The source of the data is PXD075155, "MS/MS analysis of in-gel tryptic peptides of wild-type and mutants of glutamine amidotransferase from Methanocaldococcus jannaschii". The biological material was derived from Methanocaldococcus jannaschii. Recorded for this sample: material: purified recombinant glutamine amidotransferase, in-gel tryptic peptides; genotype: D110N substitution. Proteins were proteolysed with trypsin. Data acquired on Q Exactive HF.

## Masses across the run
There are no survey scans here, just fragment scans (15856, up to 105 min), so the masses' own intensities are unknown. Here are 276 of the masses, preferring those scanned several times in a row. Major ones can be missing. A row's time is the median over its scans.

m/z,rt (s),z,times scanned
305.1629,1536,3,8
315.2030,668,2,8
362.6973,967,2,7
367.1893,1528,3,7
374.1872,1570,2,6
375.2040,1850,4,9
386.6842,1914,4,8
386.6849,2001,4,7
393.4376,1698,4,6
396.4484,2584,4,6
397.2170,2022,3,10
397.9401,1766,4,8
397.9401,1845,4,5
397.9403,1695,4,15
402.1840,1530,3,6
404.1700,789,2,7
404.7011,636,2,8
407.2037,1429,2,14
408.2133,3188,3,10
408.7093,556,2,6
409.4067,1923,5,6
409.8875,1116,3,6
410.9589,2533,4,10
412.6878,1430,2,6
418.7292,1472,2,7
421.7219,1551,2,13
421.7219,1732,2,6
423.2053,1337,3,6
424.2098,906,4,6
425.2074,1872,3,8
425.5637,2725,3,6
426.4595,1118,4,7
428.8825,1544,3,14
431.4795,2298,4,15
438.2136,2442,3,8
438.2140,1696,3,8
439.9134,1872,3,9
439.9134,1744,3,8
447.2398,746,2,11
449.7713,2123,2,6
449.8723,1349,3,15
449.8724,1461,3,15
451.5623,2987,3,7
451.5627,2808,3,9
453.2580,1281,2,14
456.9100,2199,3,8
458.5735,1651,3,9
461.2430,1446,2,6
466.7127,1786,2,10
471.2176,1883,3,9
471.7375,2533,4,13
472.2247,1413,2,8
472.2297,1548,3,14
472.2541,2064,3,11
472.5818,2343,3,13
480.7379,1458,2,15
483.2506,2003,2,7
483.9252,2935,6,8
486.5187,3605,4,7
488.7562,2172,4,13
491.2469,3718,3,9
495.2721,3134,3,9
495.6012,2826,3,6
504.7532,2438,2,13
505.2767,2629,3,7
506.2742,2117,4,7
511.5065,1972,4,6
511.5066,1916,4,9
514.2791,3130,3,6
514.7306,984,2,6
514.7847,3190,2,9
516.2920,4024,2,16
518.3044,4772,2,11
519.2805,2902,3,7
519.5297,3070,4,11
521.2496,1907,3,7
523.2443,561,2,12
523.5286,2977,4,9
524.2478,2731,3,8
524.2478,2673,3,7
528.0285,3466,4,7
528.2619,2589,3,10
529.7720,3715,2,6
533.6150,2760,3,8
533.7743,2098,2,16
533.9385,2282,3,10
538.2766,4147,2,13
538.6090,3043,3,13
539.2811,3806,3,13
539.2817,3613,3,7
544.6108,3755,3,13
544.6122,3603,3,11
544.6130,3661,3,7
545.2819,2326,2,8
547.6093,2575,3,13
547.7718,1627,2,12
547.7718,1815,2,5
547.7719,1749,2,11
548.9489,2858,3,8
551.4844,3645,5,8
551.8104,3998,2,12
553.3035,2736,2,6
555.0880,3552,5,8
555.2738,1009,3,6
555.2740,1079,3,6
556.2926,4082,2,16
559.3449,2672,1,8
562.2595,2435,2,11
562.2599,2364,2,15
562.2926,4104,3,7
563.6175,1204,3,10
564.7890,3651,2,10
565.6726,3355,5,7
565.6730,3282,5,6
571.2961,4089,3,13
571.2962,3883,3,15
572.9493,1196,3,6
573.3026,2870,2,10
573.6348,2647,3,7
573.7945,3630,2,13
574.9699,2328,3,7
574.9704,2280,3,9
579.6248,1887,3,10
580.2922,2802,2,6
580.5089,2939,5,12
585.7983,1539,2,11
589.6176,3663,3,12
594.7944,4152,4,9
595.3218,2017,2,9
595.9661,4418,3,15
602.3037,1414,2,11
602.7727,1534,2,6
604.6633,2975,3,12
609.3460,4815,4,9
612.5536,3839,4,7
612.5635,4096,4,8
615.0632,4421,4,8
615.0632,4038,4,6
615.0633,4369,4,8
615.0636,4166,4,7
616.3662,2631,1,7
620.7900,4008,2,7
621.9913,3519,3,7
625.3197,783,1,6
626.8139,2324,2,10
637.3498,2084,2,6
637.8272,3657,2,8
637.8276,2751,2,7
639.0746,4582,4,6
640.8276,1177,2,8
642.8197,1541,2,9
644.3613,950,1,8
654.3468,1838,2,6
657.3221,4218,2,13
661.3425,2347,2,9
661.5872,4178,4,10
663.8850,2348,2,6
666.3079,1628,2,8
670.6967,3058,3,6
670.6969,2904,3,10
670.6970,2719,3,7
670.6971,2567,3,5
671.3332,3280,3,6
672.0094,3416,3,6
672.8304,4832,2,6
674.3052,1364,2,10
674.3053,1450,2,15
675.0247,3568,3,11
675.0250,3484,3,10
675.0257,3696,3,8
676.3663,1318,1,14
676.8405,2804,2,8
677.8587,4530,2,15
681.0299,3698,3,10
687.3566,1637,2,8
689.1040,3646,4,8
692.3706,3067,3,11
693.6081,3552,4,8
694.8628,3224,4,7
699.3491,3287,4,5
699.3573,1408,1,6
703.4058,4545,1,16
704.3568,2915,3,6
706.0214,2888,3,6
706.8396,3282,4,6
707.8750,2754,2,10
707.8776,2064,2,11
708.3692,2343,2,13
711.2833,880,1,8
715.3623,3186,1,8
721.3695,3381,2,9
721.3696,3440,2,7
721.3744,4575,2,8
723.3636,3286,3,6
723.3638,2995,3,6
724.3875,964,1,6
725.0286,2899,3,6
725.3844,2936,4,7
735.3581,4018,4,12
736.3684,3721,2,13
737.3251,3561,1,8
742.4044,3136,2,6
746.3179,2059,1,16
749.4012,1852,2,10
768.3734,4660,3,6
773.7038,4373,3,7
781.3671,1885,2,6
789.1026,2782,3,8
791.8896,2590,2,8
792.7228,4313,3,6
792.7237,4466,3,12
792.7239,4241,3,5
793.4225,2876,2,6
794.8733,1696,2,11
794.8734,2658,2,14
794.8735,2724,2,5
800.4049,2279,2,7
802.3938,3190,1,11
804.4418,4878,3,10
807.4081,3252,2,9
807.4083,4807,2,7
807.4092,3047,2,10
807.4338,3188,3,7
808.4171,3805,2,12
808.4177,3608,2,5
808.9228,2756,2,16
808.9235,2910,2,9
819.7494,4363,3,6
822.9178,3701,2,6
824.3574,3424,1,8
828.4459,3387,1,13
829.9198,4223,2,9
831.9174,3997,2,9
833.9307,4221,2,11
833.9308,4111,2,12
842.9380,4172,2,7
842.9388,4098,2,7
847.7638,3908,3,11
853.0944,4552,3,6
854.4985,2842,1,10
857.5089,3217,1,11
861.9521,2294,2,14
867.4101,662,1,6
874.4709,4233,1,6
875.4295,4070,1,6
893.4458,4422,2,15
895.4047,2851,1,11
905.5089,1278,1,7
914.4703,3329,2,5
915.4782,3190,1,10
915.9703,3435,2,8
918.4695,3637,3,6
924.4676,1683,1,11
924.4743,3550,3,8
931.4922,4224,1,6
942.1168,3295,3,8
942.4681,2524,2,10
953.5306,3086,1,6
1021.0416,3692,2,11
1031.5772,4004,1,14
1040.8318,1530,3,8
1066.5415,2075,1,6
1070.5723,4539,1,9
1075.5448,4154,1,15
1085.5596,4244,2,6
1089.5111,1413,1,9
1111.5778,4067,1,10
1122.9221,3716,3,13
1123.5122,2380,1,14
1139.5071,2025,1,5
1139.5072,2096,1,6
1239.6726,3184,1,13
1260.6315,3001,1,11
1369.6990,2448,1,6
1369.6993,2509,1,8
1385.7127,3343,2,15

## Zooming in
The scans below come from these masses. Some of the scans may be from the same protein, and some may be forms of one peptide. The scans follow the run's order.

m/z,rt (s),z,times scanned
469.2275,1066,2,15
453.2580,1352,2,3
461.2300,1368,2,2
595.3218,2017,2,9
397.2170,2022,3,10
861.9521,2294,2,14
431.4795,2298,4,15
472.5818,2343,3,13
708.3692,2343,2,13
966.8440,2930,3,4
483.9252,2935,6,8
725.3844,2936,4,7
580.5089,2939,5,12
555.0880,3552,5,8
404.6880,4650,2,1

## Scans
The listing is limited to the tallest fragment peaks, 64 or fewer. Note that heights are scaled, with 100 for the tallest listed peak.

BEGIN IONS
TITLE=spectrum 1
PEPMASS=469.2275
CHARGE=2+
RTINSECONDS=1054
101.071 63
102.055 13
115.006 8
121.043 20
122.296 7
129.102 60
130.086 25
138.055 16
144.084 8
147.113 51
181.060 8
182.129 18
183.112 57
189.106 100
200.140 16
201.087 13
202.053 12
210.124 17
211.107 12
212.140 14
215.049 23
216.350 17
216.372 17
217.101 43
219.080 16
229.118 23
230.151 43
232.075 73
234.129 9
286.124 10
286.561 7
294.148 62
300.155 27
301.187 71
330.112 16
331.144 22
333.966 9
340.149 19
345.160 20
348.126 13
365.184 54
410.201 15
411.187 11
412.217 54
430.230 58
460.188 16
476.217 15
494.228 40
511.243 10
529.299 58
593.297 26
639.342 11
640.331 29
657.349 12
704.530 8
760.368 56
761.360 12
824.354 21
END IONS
Leading candidate: ICQVEAM[Oxidation]K [very high]
Interpreted peaks:
y1	147.113
y2	294.148
y3	365.184
y4	494.228
y5	593.297
b2	217.101
b3	345.160
y1-H2O	129.102
y1-NH3	130.086
y2-CH4SO	230.151
y3-CH4SO	301.187
y4-CH4SO	430.230
y4-H2O	476.217
y5-CH4SO	529.299
y7-CH4SO	760.368
a2	189.106
int VEA	300.155
int CQV	331.144
int CQVE	460.188
immonium Q	101.071
immonium E	102.055

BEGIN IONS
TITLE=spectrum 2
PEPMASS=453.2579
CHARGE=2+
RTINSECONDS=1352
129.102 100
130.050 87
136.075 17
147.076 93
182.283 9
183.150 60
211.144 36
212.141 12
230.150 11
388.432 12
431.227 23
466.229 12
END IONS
Leading candidate: TKPIYGVQ [moderate]
Interpreted peaks:
y1	147.076
y4	466.229
b2	230.150
y1-NH3	130.050
b2-H2O	212.141
int PI-CO	183.150
int PI	211.144
int PIYG	431.227
immonium Y	136.075

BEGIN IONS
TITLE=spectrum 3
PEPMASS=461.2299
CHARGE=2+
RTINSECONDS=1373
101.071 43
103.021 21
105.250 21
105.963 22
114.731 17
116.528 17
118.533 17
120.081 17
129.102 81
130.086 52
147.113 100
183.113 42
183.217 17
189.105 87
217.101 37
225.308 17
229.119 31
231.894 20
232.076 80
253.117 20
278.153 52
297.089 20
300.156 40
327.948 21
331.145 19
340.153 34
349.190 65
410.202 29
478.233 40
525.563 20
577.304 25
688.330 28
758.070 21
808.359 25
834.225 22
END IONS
Against scan 1, this peptide measures about 16.00 Da lighter. Recurring here: that scan's b2 and y1. Moved by the same mass: that scan's y2 to 278.153, y3 to 349.190, y4 to 478.233, y5 to 577.304.
Leading candidate: ICQVEAMK [very high]
Interpreted peaks:
y1	147.113
y2	278.153
y3	349.190
y4	478.233
y5	577.304
b2	217.101
y1-H2O	129.102
y1-NH3	130.086
y6-NH3	688.330
a2	189.105
int VE	229.119
int CQ	232.076
int VEA	300.156
int CQV	331.145
immonium Q	101.071

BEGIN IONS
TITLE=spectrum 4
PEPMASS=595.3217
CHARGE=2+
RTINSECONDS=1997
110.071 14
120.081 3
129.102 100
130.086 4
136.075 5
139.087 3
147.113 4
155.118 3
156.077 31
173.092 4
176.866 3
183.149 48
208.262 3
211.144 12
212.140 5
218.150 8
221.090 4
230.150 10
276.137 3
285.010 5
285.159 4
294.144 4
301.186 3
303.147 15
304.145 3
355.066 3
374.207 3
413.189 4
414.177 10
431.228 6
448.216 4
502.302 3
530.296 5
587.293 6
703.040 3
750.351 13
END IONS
Leading candidate: TKPIYGVQFH [very high]
Interpreted peaks:
y1	156.077
y2	303.147
y5	587.293
y6	750.351
b2	230.150
y3-NH3	414.177
b2-H2O	212.140
int PIY	374.207
int PIYG	431.228
int YGVQ	448.216
int KPIY	502.302
int PIYGV	530.296
immonium H	110.071
immonium F	120.081
immonium Y	136.075

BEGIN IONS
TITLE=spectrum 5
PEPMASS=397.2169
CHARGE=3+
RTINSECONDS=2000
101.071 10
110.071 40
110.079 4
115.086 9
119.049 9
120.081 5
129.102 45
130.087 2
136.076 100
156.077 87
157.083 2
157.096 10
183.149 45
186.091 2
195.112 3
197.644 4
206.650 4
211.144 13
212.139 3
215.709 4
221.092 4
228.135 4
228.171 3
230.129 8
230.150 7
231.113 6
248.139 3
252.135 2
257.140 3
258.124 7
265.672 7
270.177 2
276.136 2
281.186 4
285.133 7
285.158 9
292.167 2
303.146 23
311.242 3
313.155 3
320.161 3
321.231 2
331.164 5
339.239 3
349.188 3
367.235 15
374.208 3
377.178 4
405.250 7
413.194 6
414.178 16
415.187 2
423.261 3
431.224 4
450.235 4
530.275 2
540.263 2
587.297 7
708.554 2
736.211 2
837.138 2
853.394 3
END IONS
The same neutral mass as scan 4, in a different charge state and at about the same time. Recurring here: that scan's b2, y1, y2 and y5.
Leading candidate: TKPIYGVQFH [very high]
Interpreted peaks:
y1	156.077
y2	303.146
y4	530.275
y5	587.297
b2	230.150
y2-H2O	285.133
y3-H2O	413.194
y3-NH3	414.178
b2-H2O	212.139
b4-NH3	423.261
int GV-CO	129.102
int GV	157.096
int PI-CO	183.149
int PI	211.144
int YG	221.092
int VQ	228.135
int QF-CO	248.139
int QF	276.136
int GVQ	285.158
int YGV	320.161
int KPI	339.239
int PIY	374.208
immonium Q	101.071
immonium H	110.071
immonium F	120.081
immonium Y	136.076

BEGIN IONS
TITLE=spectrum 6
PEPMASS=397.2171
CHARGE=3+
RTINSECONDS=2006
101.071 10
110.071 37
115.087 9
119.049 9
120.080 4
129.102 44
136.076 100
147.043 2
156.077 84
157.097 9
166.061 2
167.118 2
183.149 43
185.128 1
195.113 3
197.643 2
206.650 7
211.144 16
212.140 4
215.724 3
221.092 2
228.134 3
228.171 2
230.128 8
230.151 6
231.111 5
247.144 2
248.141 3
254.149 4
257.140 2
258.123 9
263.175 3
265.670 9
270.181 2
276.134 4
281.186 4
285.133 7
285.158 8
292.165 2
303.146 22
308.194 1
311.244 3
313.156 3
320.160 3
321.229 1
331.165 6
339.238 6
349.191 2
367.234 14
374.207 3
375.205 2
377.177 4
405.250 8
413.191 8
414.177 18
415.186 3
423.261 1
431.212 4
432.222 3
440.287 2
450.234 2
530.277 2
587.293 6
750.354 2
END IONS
The same precursor as scan 5 and at about the same time. Shared peaks include that scan's b2, y1, y2, y4 and y5.
Leading candidate: TKPIYGVQFH [very high]
Interpreted peaks:
y1	156.077
y2	303.146
y3	431.212
y4	530.277
y5	587.293
y6	750.354
y7 2+	432.222
b2	230.151
b4	440.287
y2-H2O	285.133
y3-H2O	413.191
y3-NH3	414.177
b2-H2O	212.140
b4-NH3	423.261
int GV-CO	129.102
int GV	157.097
int PI-CO	183.149
int PI	211.144
int YG	221.092
int VQ	228.134
int QF-CO	248.141
int QF	276.134
int GVQ	285.158
int YGV	320.160
int KPI	339.238
int PIY	374.207
int VQF	375.205
immonium Q	101.071
immonium H	110.071
immonium F	120.080
immonium Y	136.076

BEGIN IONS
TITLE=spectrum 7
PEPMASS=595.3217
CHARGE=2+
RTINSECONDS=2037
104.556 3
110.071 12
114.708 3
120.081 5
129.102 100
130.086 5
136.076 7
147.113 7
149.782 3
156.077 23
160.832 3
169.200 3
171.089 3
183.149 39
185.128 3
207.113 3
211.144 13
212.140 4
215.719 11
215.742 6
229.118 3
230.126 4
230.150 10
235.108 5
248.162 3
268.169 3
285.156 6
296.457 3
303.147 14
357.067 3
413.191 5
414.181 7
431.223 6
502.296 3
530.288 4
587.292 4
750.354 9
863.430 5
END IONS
Same precursor as scan 4. Recurring here: that scan's b2, y1, y2, y5 and y6.
Leading candidate: TKPIYGVQFH [very high]
Interpreted peaks:
y1	156.077
y2	303.147
y5	587.292
y6	750.354
y7	863.430
b2	230.150
y3-H2O	413.191
y3-NH3	414.181
b2-H2O	212.140
int GVQ	285.156
immonium H	110.071
immonium F	120.081
immonium Y	136.076

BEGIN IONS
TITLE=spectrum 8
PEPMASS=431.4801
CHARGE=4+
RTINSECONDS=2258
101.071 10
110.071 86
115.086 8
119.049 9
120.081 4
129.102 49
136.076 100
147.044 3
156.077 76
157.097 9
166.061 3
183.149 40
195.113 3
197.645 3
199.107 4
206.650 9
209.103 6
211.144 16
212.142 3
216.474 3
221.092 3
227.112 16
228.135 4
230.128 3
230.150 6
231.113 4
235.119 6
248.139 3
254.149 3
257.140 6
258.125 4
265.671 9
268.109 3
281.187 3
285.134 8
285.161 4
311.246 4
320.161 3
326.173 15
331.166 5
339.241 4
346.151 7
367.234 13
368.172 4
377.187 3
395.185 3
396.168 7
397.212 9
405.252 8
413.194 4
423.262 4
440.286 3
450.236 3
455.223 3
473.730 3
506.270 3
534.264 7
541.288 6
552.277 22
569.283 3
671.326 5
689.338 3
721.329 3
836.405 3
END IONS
Compared with scan 6, the neutral mass is about 533.26 Da heavier. The peaks in common include that scan's b2, b4 and y1. Moved by the same mass: that scan's y2 to 836.405 (y7 here).
Leading candidate: TKPIYGVQFHPEVAH [very high]
Interpreted peaks:
y1	156.077
y2	227.112
y4	455.223
y5	552.277
y6	689.338
y7	836.405
y14 3+	541.288
b2	230.150
b4	440.286
y2-H2O	209.103
y5-H2O	534.264
y6-H2O	671.326
y8-H2O 2+	473.730
b2-H2O	212.142
b4-NH3	423.262
int GV-CO	129.102
int GV	157.097
int PI-CO	183.149
int PI	211.144
int YG	221.092
int VQ	228.135
int HP	235.119
int FH-CO	257.140
int FH	285.134
int YGV	320.161
int PEV	326.173
int KPI	339.241
int QFH	413.194
immonium Q	101.071
immonium H	110.071
immonium F	120.081
immonium Y	136.076

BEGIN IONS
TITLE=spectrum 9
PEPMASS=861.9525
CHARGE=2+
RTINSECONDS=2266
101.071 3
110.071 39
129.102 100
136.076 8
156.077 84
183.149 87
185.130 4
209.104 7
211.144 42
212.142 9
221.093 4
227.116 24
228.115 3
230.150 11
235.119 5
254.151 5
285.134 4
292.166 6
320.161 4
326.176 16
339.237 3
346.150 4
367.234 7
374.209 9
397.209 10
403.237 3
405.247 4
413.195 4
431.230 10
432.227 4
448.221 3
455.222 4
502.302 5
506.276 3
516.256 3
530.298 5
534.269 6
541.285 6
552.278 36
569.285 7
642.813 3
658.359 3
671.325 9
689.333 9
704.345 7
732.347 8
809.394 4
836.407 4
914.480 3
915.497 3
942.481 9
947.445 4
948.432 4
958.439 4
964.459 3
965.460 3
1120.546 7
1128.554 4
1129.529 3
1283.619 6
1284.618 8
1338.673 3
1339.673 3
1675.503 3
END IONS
The same neutral mass as scan 8, at another charge and at about the same time. Recurring here: scan 8's b2, y1, y2, y4, y5, y6 and y7.
Leading candidate: TKPIYGVQFHPEVAH [high]
Interpreted peaks:
y1	156.077
y2	227.116
y4	455.222
y5	552.278
y6	689.333
y7	836.407
y8	964.459
y10	1120.546
y11	1283.619
b2	230.150
y2-H2O	209.104
y5-H2O	534.269
y6-H2O	671.325
y8-NH3	947.445
b2-H2O	212.142
int YGV	320.161
int KPI	339.237
int PIY	374.209
int PEVA	397.209
int QFH	413.195
int PIYG	431.230
int GVQF	432.227
int YGVQ	448.221
int KPIY	502.302
int PIYGV	530.298
int PIYGVQ	658.359
immonium Q	101.071
immonium H	110.071
immonium Y	136.076
y11 13C	1284.618

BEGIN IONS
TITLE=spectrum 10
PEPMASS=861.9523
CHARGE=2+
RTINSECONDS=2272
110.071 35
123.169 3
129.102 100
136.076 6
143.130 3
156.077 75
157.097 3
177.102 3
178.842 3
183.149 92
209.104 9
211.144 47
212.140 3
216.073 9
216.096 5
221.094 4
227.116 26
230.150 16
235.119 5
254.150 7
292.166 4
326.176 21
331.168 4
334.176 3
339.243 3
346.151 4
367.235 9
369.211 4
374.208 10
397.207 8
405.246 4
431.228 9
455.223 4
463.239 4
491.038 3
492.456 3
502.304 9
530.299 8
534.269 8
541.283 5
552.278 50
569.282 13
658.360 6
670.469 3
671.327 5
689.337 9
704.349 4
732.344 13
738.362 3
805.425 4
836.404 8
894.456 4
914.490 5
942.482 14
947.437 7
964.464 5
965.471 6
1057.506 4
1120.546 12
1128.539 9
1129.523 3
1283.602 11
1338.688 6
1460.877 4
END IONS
The same precursor as scan 9 and at about the same time. Shared peaks include that scan's y1, y2, y4, y5, y6, y7, y8 and y10.
Leading candidate: TKPIYGVQFHPEVAH [very high]
Interpreted peaks:
y1	156.077
y2	227.116
y4	455.223
y5	552.278
y6	689.337
y7	836.404
y8	964.464
y10	1120.546
b2	230.150
y2-H2O	209.104
y5-H2O	534.269
y6-H2O	671.327
y8-NH3	947.437
b2-H2O	212.140
int IYG	334.176
int PIY	374.208
int PEVA	397.207
int PIYG	431.228
int KPIY	502.304
int PIYGV	530.299
int PIYGVQ	658.360
immonium H	110.071
immonium Y	136.076
y8 13C	965.471

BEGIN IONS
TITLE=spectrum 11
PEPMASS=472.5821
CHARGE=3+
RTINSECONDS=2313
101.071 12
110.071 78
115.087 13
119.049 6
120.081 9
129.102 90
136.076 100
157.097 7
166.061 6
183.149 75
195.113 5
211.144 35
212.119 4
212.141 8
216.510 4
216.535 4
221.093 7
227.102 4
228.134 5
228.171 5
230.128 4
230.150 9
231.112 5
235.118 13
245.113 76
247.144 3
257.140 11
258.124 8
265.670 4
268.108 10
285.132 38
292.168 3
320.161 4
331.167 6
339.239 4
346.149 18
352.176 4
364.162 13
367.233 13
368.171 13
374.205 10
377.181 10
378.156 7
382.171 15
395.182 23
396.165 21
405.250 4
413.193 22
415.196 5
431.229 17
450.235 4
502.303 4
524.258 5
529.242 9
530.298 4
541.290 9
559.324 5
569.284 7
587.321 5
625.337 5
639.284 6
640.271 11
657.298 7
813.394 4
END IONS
Compared with scan 6, the neutral mass is about 226.10 Da heavier. Recurring here: scan 6's b2. Moved by the same mass: scan 6's y1 to 382.171 (y3 here), y2 to 529.242 (y4 here), y3 to 657.298 (y5 here), y5 to 813.394 (y7 here).
Leading candidate: TKPIYGVQFHPE [very high]
Interpreted peaks:
y2	245.113
y3	382.171
y4	529.242
y5	657.298
y7	813.394
b2	230.150
y2-H2O	227.102
y3-H2O	364.162
y5-H2O	639.284
y5-NH3	640.271
b2-H2O	212.141
int YGV	320.161
int KPI	339.239
int PIY	374.205
int QFH	413.193
int PIYG	431.229
int KPIY	502.303
int PIYGV	530.298
immonium Q	101.071
immonium H	110.071
immonium F	120.081
immonium Y	136.076

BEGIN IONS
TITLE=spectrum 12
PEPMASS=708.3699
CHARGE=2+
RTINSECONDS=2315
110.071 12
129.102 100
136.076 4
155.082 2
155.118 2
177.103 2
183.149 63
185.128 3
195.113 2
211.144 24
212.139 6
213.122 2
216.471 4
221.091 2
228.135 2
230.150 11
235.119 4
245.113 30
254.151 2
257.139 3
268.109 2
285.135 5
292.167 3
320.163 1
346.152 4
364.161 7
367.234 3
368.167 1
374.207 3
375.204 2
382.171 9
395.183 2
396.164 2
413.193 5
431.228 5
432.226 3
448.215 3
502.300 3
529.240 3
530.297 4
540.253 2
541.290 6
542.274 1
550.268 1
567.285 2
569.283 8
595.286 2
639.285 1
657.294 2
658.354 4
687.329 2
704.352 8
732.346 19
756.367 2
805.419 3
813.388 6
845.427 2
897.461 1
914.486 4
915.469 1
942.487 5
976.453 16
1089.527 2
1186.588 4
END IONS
The same neutral mass as scan 11, in a different charge state and at about the same time. Shared peaks include that scan's b2, y2, y3, y4, y5 and y7.
Leading candidate: TKPIYGVQFHPE [high]
Interpreted peaks:
y2	245.113
y3	382.171
y4	529.240
y5	657.294
y6	756.367
y7	813.388
y8	976.453
y9	1089.527
y10	1186.588
b2	230.150
y3-H2O	364.161
y5-H2O	639.285
b2-H2O	212.139
b2-NH3	213.122
int PIY	374.207
int VQF	375.204
int QFH	413.193
int PIYG	431.228
int GVQF	432.226
int KPIY	502.300
int PIYGV	530.297
int PIYGVQ	658.354
immonium H	110.071
immonium Y	136.076

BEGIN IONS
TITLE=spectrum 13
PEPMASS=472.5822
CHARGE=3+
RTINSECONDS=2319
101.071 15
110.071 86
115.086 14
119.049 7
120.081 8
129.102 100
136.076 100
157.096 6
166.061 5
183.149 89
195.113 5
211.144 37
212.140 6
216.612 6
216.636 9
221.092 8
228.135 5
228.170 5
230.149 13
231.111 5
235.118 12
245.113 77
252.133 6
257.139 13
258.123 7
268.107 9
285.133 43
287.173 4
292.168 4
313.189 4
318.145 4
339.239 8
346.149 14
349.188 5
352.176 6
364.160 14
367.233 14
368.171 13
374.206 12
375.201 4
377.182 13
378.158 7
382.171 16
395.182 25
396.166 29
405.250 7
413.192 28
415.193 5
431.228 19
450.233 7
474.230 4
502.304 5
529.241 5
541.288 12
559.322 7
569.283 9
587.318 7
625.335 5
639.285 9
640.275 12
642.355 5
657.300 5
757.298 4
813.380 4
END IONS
The same precursor as scan 11 and at about the same time. The peaks in common include scan 11's b2, y2, y3, y4, y5 and y7.
Leading candidate: TKPIYGVQFHPE [very high]
Interpreted peaks:
y2	245.113
y3	382.171
y4	529.241
y5	657.300
y7	813.380
b2	230.149
y3-H2O	364.160
y5-H2O	639.285
y5-NH3	640.275
b2-H2O	212.140
b6-H2O	642.355
int KPI	339.239
int PIY	374.206
int VQF	375.201
int QFH	413.192
int PIYG	431.228
int KPIY	502.304
immonium Q	101.071
immonium H	110.071
immonium F	120.081
immonium Y	136.076

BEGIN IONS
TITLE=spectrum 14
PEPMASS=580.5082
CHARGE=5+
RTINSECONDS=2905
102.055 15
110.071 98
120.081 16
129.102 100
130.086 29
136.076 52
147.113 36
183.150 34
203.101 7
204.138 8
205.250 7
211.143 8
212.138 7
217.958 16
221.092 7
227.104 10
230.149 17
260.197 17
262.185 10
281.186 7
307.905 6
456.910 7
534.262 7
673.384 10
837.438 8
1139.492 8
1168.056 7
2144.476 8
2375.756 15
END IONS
Leading candidate: KTKPIYGVQFHPEVAHTEYGNEILK [low]
Interpreted peaks:
y1	147.113
y2	260.197
y6	673.384
b2	230.149
y1-H2O	129.102
y1-NH3	130.086
b2-H2O	212.138
int PI-CO	183.150
int PI	211.143
int YG	221.092
int PE	227.104
immonium E	102.055
immonium H	110.071
immonium F	120.081
immonium Y	136.076

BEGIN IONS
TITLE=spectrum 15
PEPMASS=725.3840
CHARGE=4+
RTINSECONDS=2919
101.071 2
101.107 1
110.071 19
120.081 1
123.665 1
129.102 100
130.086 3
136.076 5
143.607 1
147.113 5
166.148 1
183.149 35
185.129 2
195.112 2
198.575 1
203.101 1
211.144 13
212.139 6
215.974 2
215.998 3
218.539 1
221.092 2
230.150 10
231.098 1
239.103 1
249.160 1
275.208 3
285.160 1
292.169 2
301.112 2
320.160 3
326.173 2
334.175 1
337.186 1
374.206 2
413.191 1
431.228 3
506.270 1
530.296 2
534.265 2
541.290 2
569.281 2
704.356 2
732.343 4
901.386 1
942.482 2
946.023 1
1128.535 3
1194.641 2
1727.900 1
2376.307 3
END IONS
Leading candidate: KTKPIYGVQFHPEVAHTEYGNEILK [low]
Interpreted peaks:
y1	147.113
y16 2+	942.482
y18 3+	704.356
b2	230.150
y1-H2O	129.102
y1-NH3	130.086
b2-H2O	212.139
a1	101.107
int GNE	301.112
int YGV	320.160
int PEV	326.173
int IYG	334.175
int PIY	374.206
int QFH	413.191
int PIYG	431.228
int PIYGV	530.296
int PEVAH	534.265
immonium Q	101.071
immonium H	110.071
immonium F	120.081
immonium Y	136.076

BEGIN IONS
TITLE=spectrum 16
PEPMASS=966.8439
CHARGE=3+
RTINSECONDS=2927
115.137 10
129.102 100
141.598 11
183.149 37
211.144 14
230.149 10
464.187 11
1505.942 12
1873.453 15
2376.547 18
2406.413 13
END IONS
Leading candidate: KTKPIYGVQFHPEVAHTEYGNEILK [low]
Interpreted peaks:
b2	230.149
y1-H2O	129.102

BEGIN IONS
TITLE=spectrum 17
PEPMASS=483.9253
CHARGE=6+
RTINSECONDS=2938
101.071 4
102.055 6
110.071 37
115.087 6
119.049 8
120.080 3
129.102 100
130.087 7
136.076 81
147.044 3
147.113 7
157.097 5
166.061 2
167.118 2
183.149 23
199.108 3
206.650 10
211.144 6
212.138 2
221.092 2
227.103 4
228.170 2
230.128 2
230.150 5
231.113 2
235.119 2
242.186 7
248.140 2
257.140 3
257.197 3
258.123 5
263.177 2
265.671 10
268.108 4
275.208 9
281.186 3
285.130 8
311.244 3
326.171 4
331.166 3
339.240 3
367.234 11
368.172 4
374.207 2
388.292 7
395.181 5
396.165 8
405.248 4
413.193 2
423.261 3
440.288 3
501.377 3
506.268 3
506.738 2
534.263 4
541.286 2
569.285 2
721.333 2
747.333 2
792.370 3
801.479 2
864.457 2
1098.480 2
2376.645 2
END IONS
Leading candidate: none found

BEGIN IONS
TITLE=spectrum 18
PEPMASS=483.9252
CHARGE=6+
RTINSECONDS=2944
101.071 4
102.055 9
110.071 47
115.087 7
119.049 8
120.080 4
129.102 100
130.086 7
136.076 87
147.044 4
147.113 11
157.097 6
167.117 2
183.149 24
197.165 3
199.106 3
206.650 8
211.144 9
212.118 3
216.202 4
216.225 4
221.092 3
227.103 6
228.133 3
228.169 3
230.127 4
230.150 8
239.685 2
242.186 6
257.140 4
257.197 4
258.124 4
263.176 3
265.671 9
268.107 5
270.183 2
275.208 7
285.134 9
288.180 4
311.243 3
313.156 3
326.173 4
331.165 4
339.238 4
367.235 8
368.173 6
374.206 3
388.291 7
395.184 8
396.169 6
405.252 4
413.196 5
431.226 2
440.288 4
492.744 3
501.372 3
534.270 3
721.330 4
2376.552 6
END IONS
Leading candidate: unknown

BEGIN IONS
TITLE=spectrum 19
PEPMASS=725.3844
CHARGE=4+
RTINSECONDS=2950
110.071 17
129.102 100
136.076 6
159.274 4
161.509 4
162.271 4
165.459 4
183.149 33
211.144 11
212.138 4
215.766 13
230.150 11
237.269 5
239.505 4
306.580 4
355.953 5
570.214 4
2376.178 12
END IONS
Leading candidate: KTKPIYGVQFHPEVAHTEYGNEILK [low]
Interpreted peaks:
b2	230.150
y1-H2O	129.102
b2-H2O	212.138
immonium H	110.071
immonium Y	136.076

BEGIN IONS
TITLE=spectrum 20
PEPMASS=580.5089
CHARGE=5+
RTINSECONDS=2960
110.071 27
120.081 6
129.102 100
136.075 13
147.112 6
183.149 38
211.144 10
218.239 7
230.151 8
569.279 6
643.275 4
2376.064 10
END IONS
Leading candidate: KTKPIYGVQFHPEVAHTEYGNEILK [low]
Interpreted peaks:
y1	147.112
b2	230.151
y1-H2O	129.102
immonium H	110.071
immonium F	120.081
immonium Y	136.075

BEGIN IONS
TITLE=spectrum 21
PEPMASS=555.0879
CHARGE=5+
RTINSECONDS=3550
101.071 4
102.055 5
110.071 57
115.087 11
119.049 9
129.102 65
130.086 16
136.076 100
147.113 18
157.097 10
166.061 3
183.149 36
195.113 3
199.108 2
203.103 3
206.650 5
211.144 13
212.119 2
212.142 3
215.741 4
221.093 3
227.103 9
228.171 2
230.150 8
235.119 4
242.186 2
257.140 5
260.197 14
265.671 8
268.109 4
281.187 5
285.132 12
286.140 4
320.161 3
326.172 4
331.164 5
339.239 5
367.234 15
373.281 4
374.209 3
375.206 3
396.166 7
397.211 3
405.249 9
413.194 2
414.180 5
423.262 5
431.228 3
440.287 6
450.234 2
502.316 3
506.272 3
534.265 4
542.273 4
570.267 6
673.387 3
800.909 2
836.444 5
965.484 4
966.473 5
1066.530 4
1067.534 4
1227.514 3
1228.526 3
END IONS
Leading candidate: TKPIYGVQ[Deamidated]FHPEVAHTEYGNEILK [very low]; or TKPIYGVQFHPEVAHTEYGNEILK via the M+1 peak [very low]
Interpreted peaks, assuming the first:
y1	147.113
y2	260.197
y3	373.281
y4	502.316
y6	673.387
y7	836.444
y8	965.484
y9	1066.530
b2	230.150
b4	440.287
y1-H2O	129.102
y1-NH3	130.086
y2-H2O	242.186
b2-H2O	212.142
b4-NH3	423.262
int GV	157.097
int PI-CO	183.149
int PE-CO	199.108
int PI	211.144
int YG	221.093
int PE	227.103
int HP	235.119
int FH-CO	257.140
int FH	285.132
int GVQ[Deamidated]	286.140
int YGV	320.161
int PEV	326.172
int KPI	339.239
int PIY	374.209
int Q[Deamidated]FH	414.180
int PIYG	431.228
int PEVAH	534.265
immonium E	102.055
immonium H	110.071
immonium Y	136.076
y9 13C	1067.534

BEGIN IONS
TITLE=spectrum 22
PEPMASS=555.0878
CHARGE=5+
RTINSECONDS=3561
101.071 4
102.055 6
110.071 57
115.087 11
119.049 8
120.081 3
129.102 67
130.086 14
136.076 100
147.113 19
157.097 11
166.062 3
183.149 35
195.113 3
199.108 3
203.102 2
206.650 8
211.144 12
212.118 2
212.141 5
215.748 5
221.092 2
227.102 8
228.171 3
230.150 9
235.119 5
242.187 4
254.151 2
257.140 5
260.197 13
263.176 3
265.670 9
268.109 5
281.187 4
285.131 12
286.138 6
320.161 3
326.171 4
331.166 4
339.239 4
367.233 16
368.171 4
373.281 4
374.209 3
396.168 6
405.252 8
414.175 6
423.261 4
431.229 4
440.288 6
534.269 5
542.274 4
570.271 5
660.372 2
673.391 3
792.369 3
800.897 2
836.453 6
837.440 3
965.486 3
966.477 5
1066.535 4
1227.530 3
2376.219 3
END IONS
Leading candidate: unassigned

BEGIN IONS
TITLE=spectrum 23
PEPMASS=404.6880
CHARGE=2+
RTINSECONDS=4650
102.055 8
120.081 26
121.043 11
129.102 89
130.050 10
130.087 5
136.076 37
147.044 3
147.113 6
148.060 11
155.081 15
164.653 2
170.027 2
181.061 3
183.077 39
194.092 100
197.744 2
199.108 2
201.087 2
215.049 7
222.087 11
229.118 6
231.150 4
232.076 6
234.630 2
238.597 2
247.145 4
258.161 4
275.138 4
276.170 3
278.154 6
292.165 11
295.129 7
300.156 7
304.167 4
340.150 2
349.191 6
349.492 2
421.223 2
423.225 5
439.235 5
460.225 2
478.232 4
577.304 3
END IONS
Compared with scan 3, this peptide measures about 113.08 Da lighter. Shared peaks include scan 3's y1, y2, y3, y4 and y5.
Leading candidate: CQVEAMK [high]
Interpreted peaks:
y1	147.113
y2	278.154
y3	349.191
y4	478.232
y5	577.304
b2	232.076
y1-H2O	129.102
y1-NH3	130.087
y4-H2O	460.225
b2-NH3	215.049
immonium E	102.055

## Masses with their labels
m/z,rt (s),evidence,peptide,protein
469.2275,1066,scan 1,ICQVEAM[Oxidation]K,guaAA
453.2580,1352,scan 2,TKPIYGVQ (uncertain),"guaAA, if the peptide is right"
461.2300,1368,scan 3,ICQVEAMK,guaAA
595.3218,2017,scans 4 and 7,TKPIYGVQFH,guaAA
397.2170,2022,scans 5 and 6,TKPIYGVQFH,guaAA
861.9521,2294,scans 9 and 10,TKPIYGVQFHPEVAH,guaAA
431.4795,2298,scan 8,TKPIYGVQFHPEVAH,guaAA
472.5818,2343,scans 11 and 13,TKPIYGVQFHPE,guaAA
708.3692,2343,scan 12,TKPIYGVQFHPE,guaAA
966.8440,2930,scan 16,KTKPIYGVQFHPEVAHTEYGNEILK (uncertain),"guaAA, if the peptide is right"
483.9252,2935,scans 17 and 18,unlabelled,-
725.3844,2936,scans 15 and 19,KTKPIYGVQFHPEVAHTEYGNEILK (uncertain),"guaAA, if the peptide is right"
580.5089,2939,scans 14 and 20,KTKPIYGVQFHPEVAHTEYGNEILK (uncertain),"guaAA, if the peptide is right"
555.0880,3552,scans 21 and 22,TKPIYGVQ[Deamidated]FHPEVAHTEYGNEILK (only a guess),"guaAA, if the peptide is right"
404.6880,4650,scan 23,CQVEAMK,guaAA

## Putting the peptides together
- Scans 1, 3, 4, 5, 6, 7, 8, 9, 10, 11, 12, 13 and 23: 5 peptides of GMP synthase [glutamine-hydrolyzing] subunit A (guaAA, Q58970). These scans cover residues 144-151 and 154-168 of its 188 residues. Scans 2, 14, 15, 16, 19, 20 and 21 may belong here too.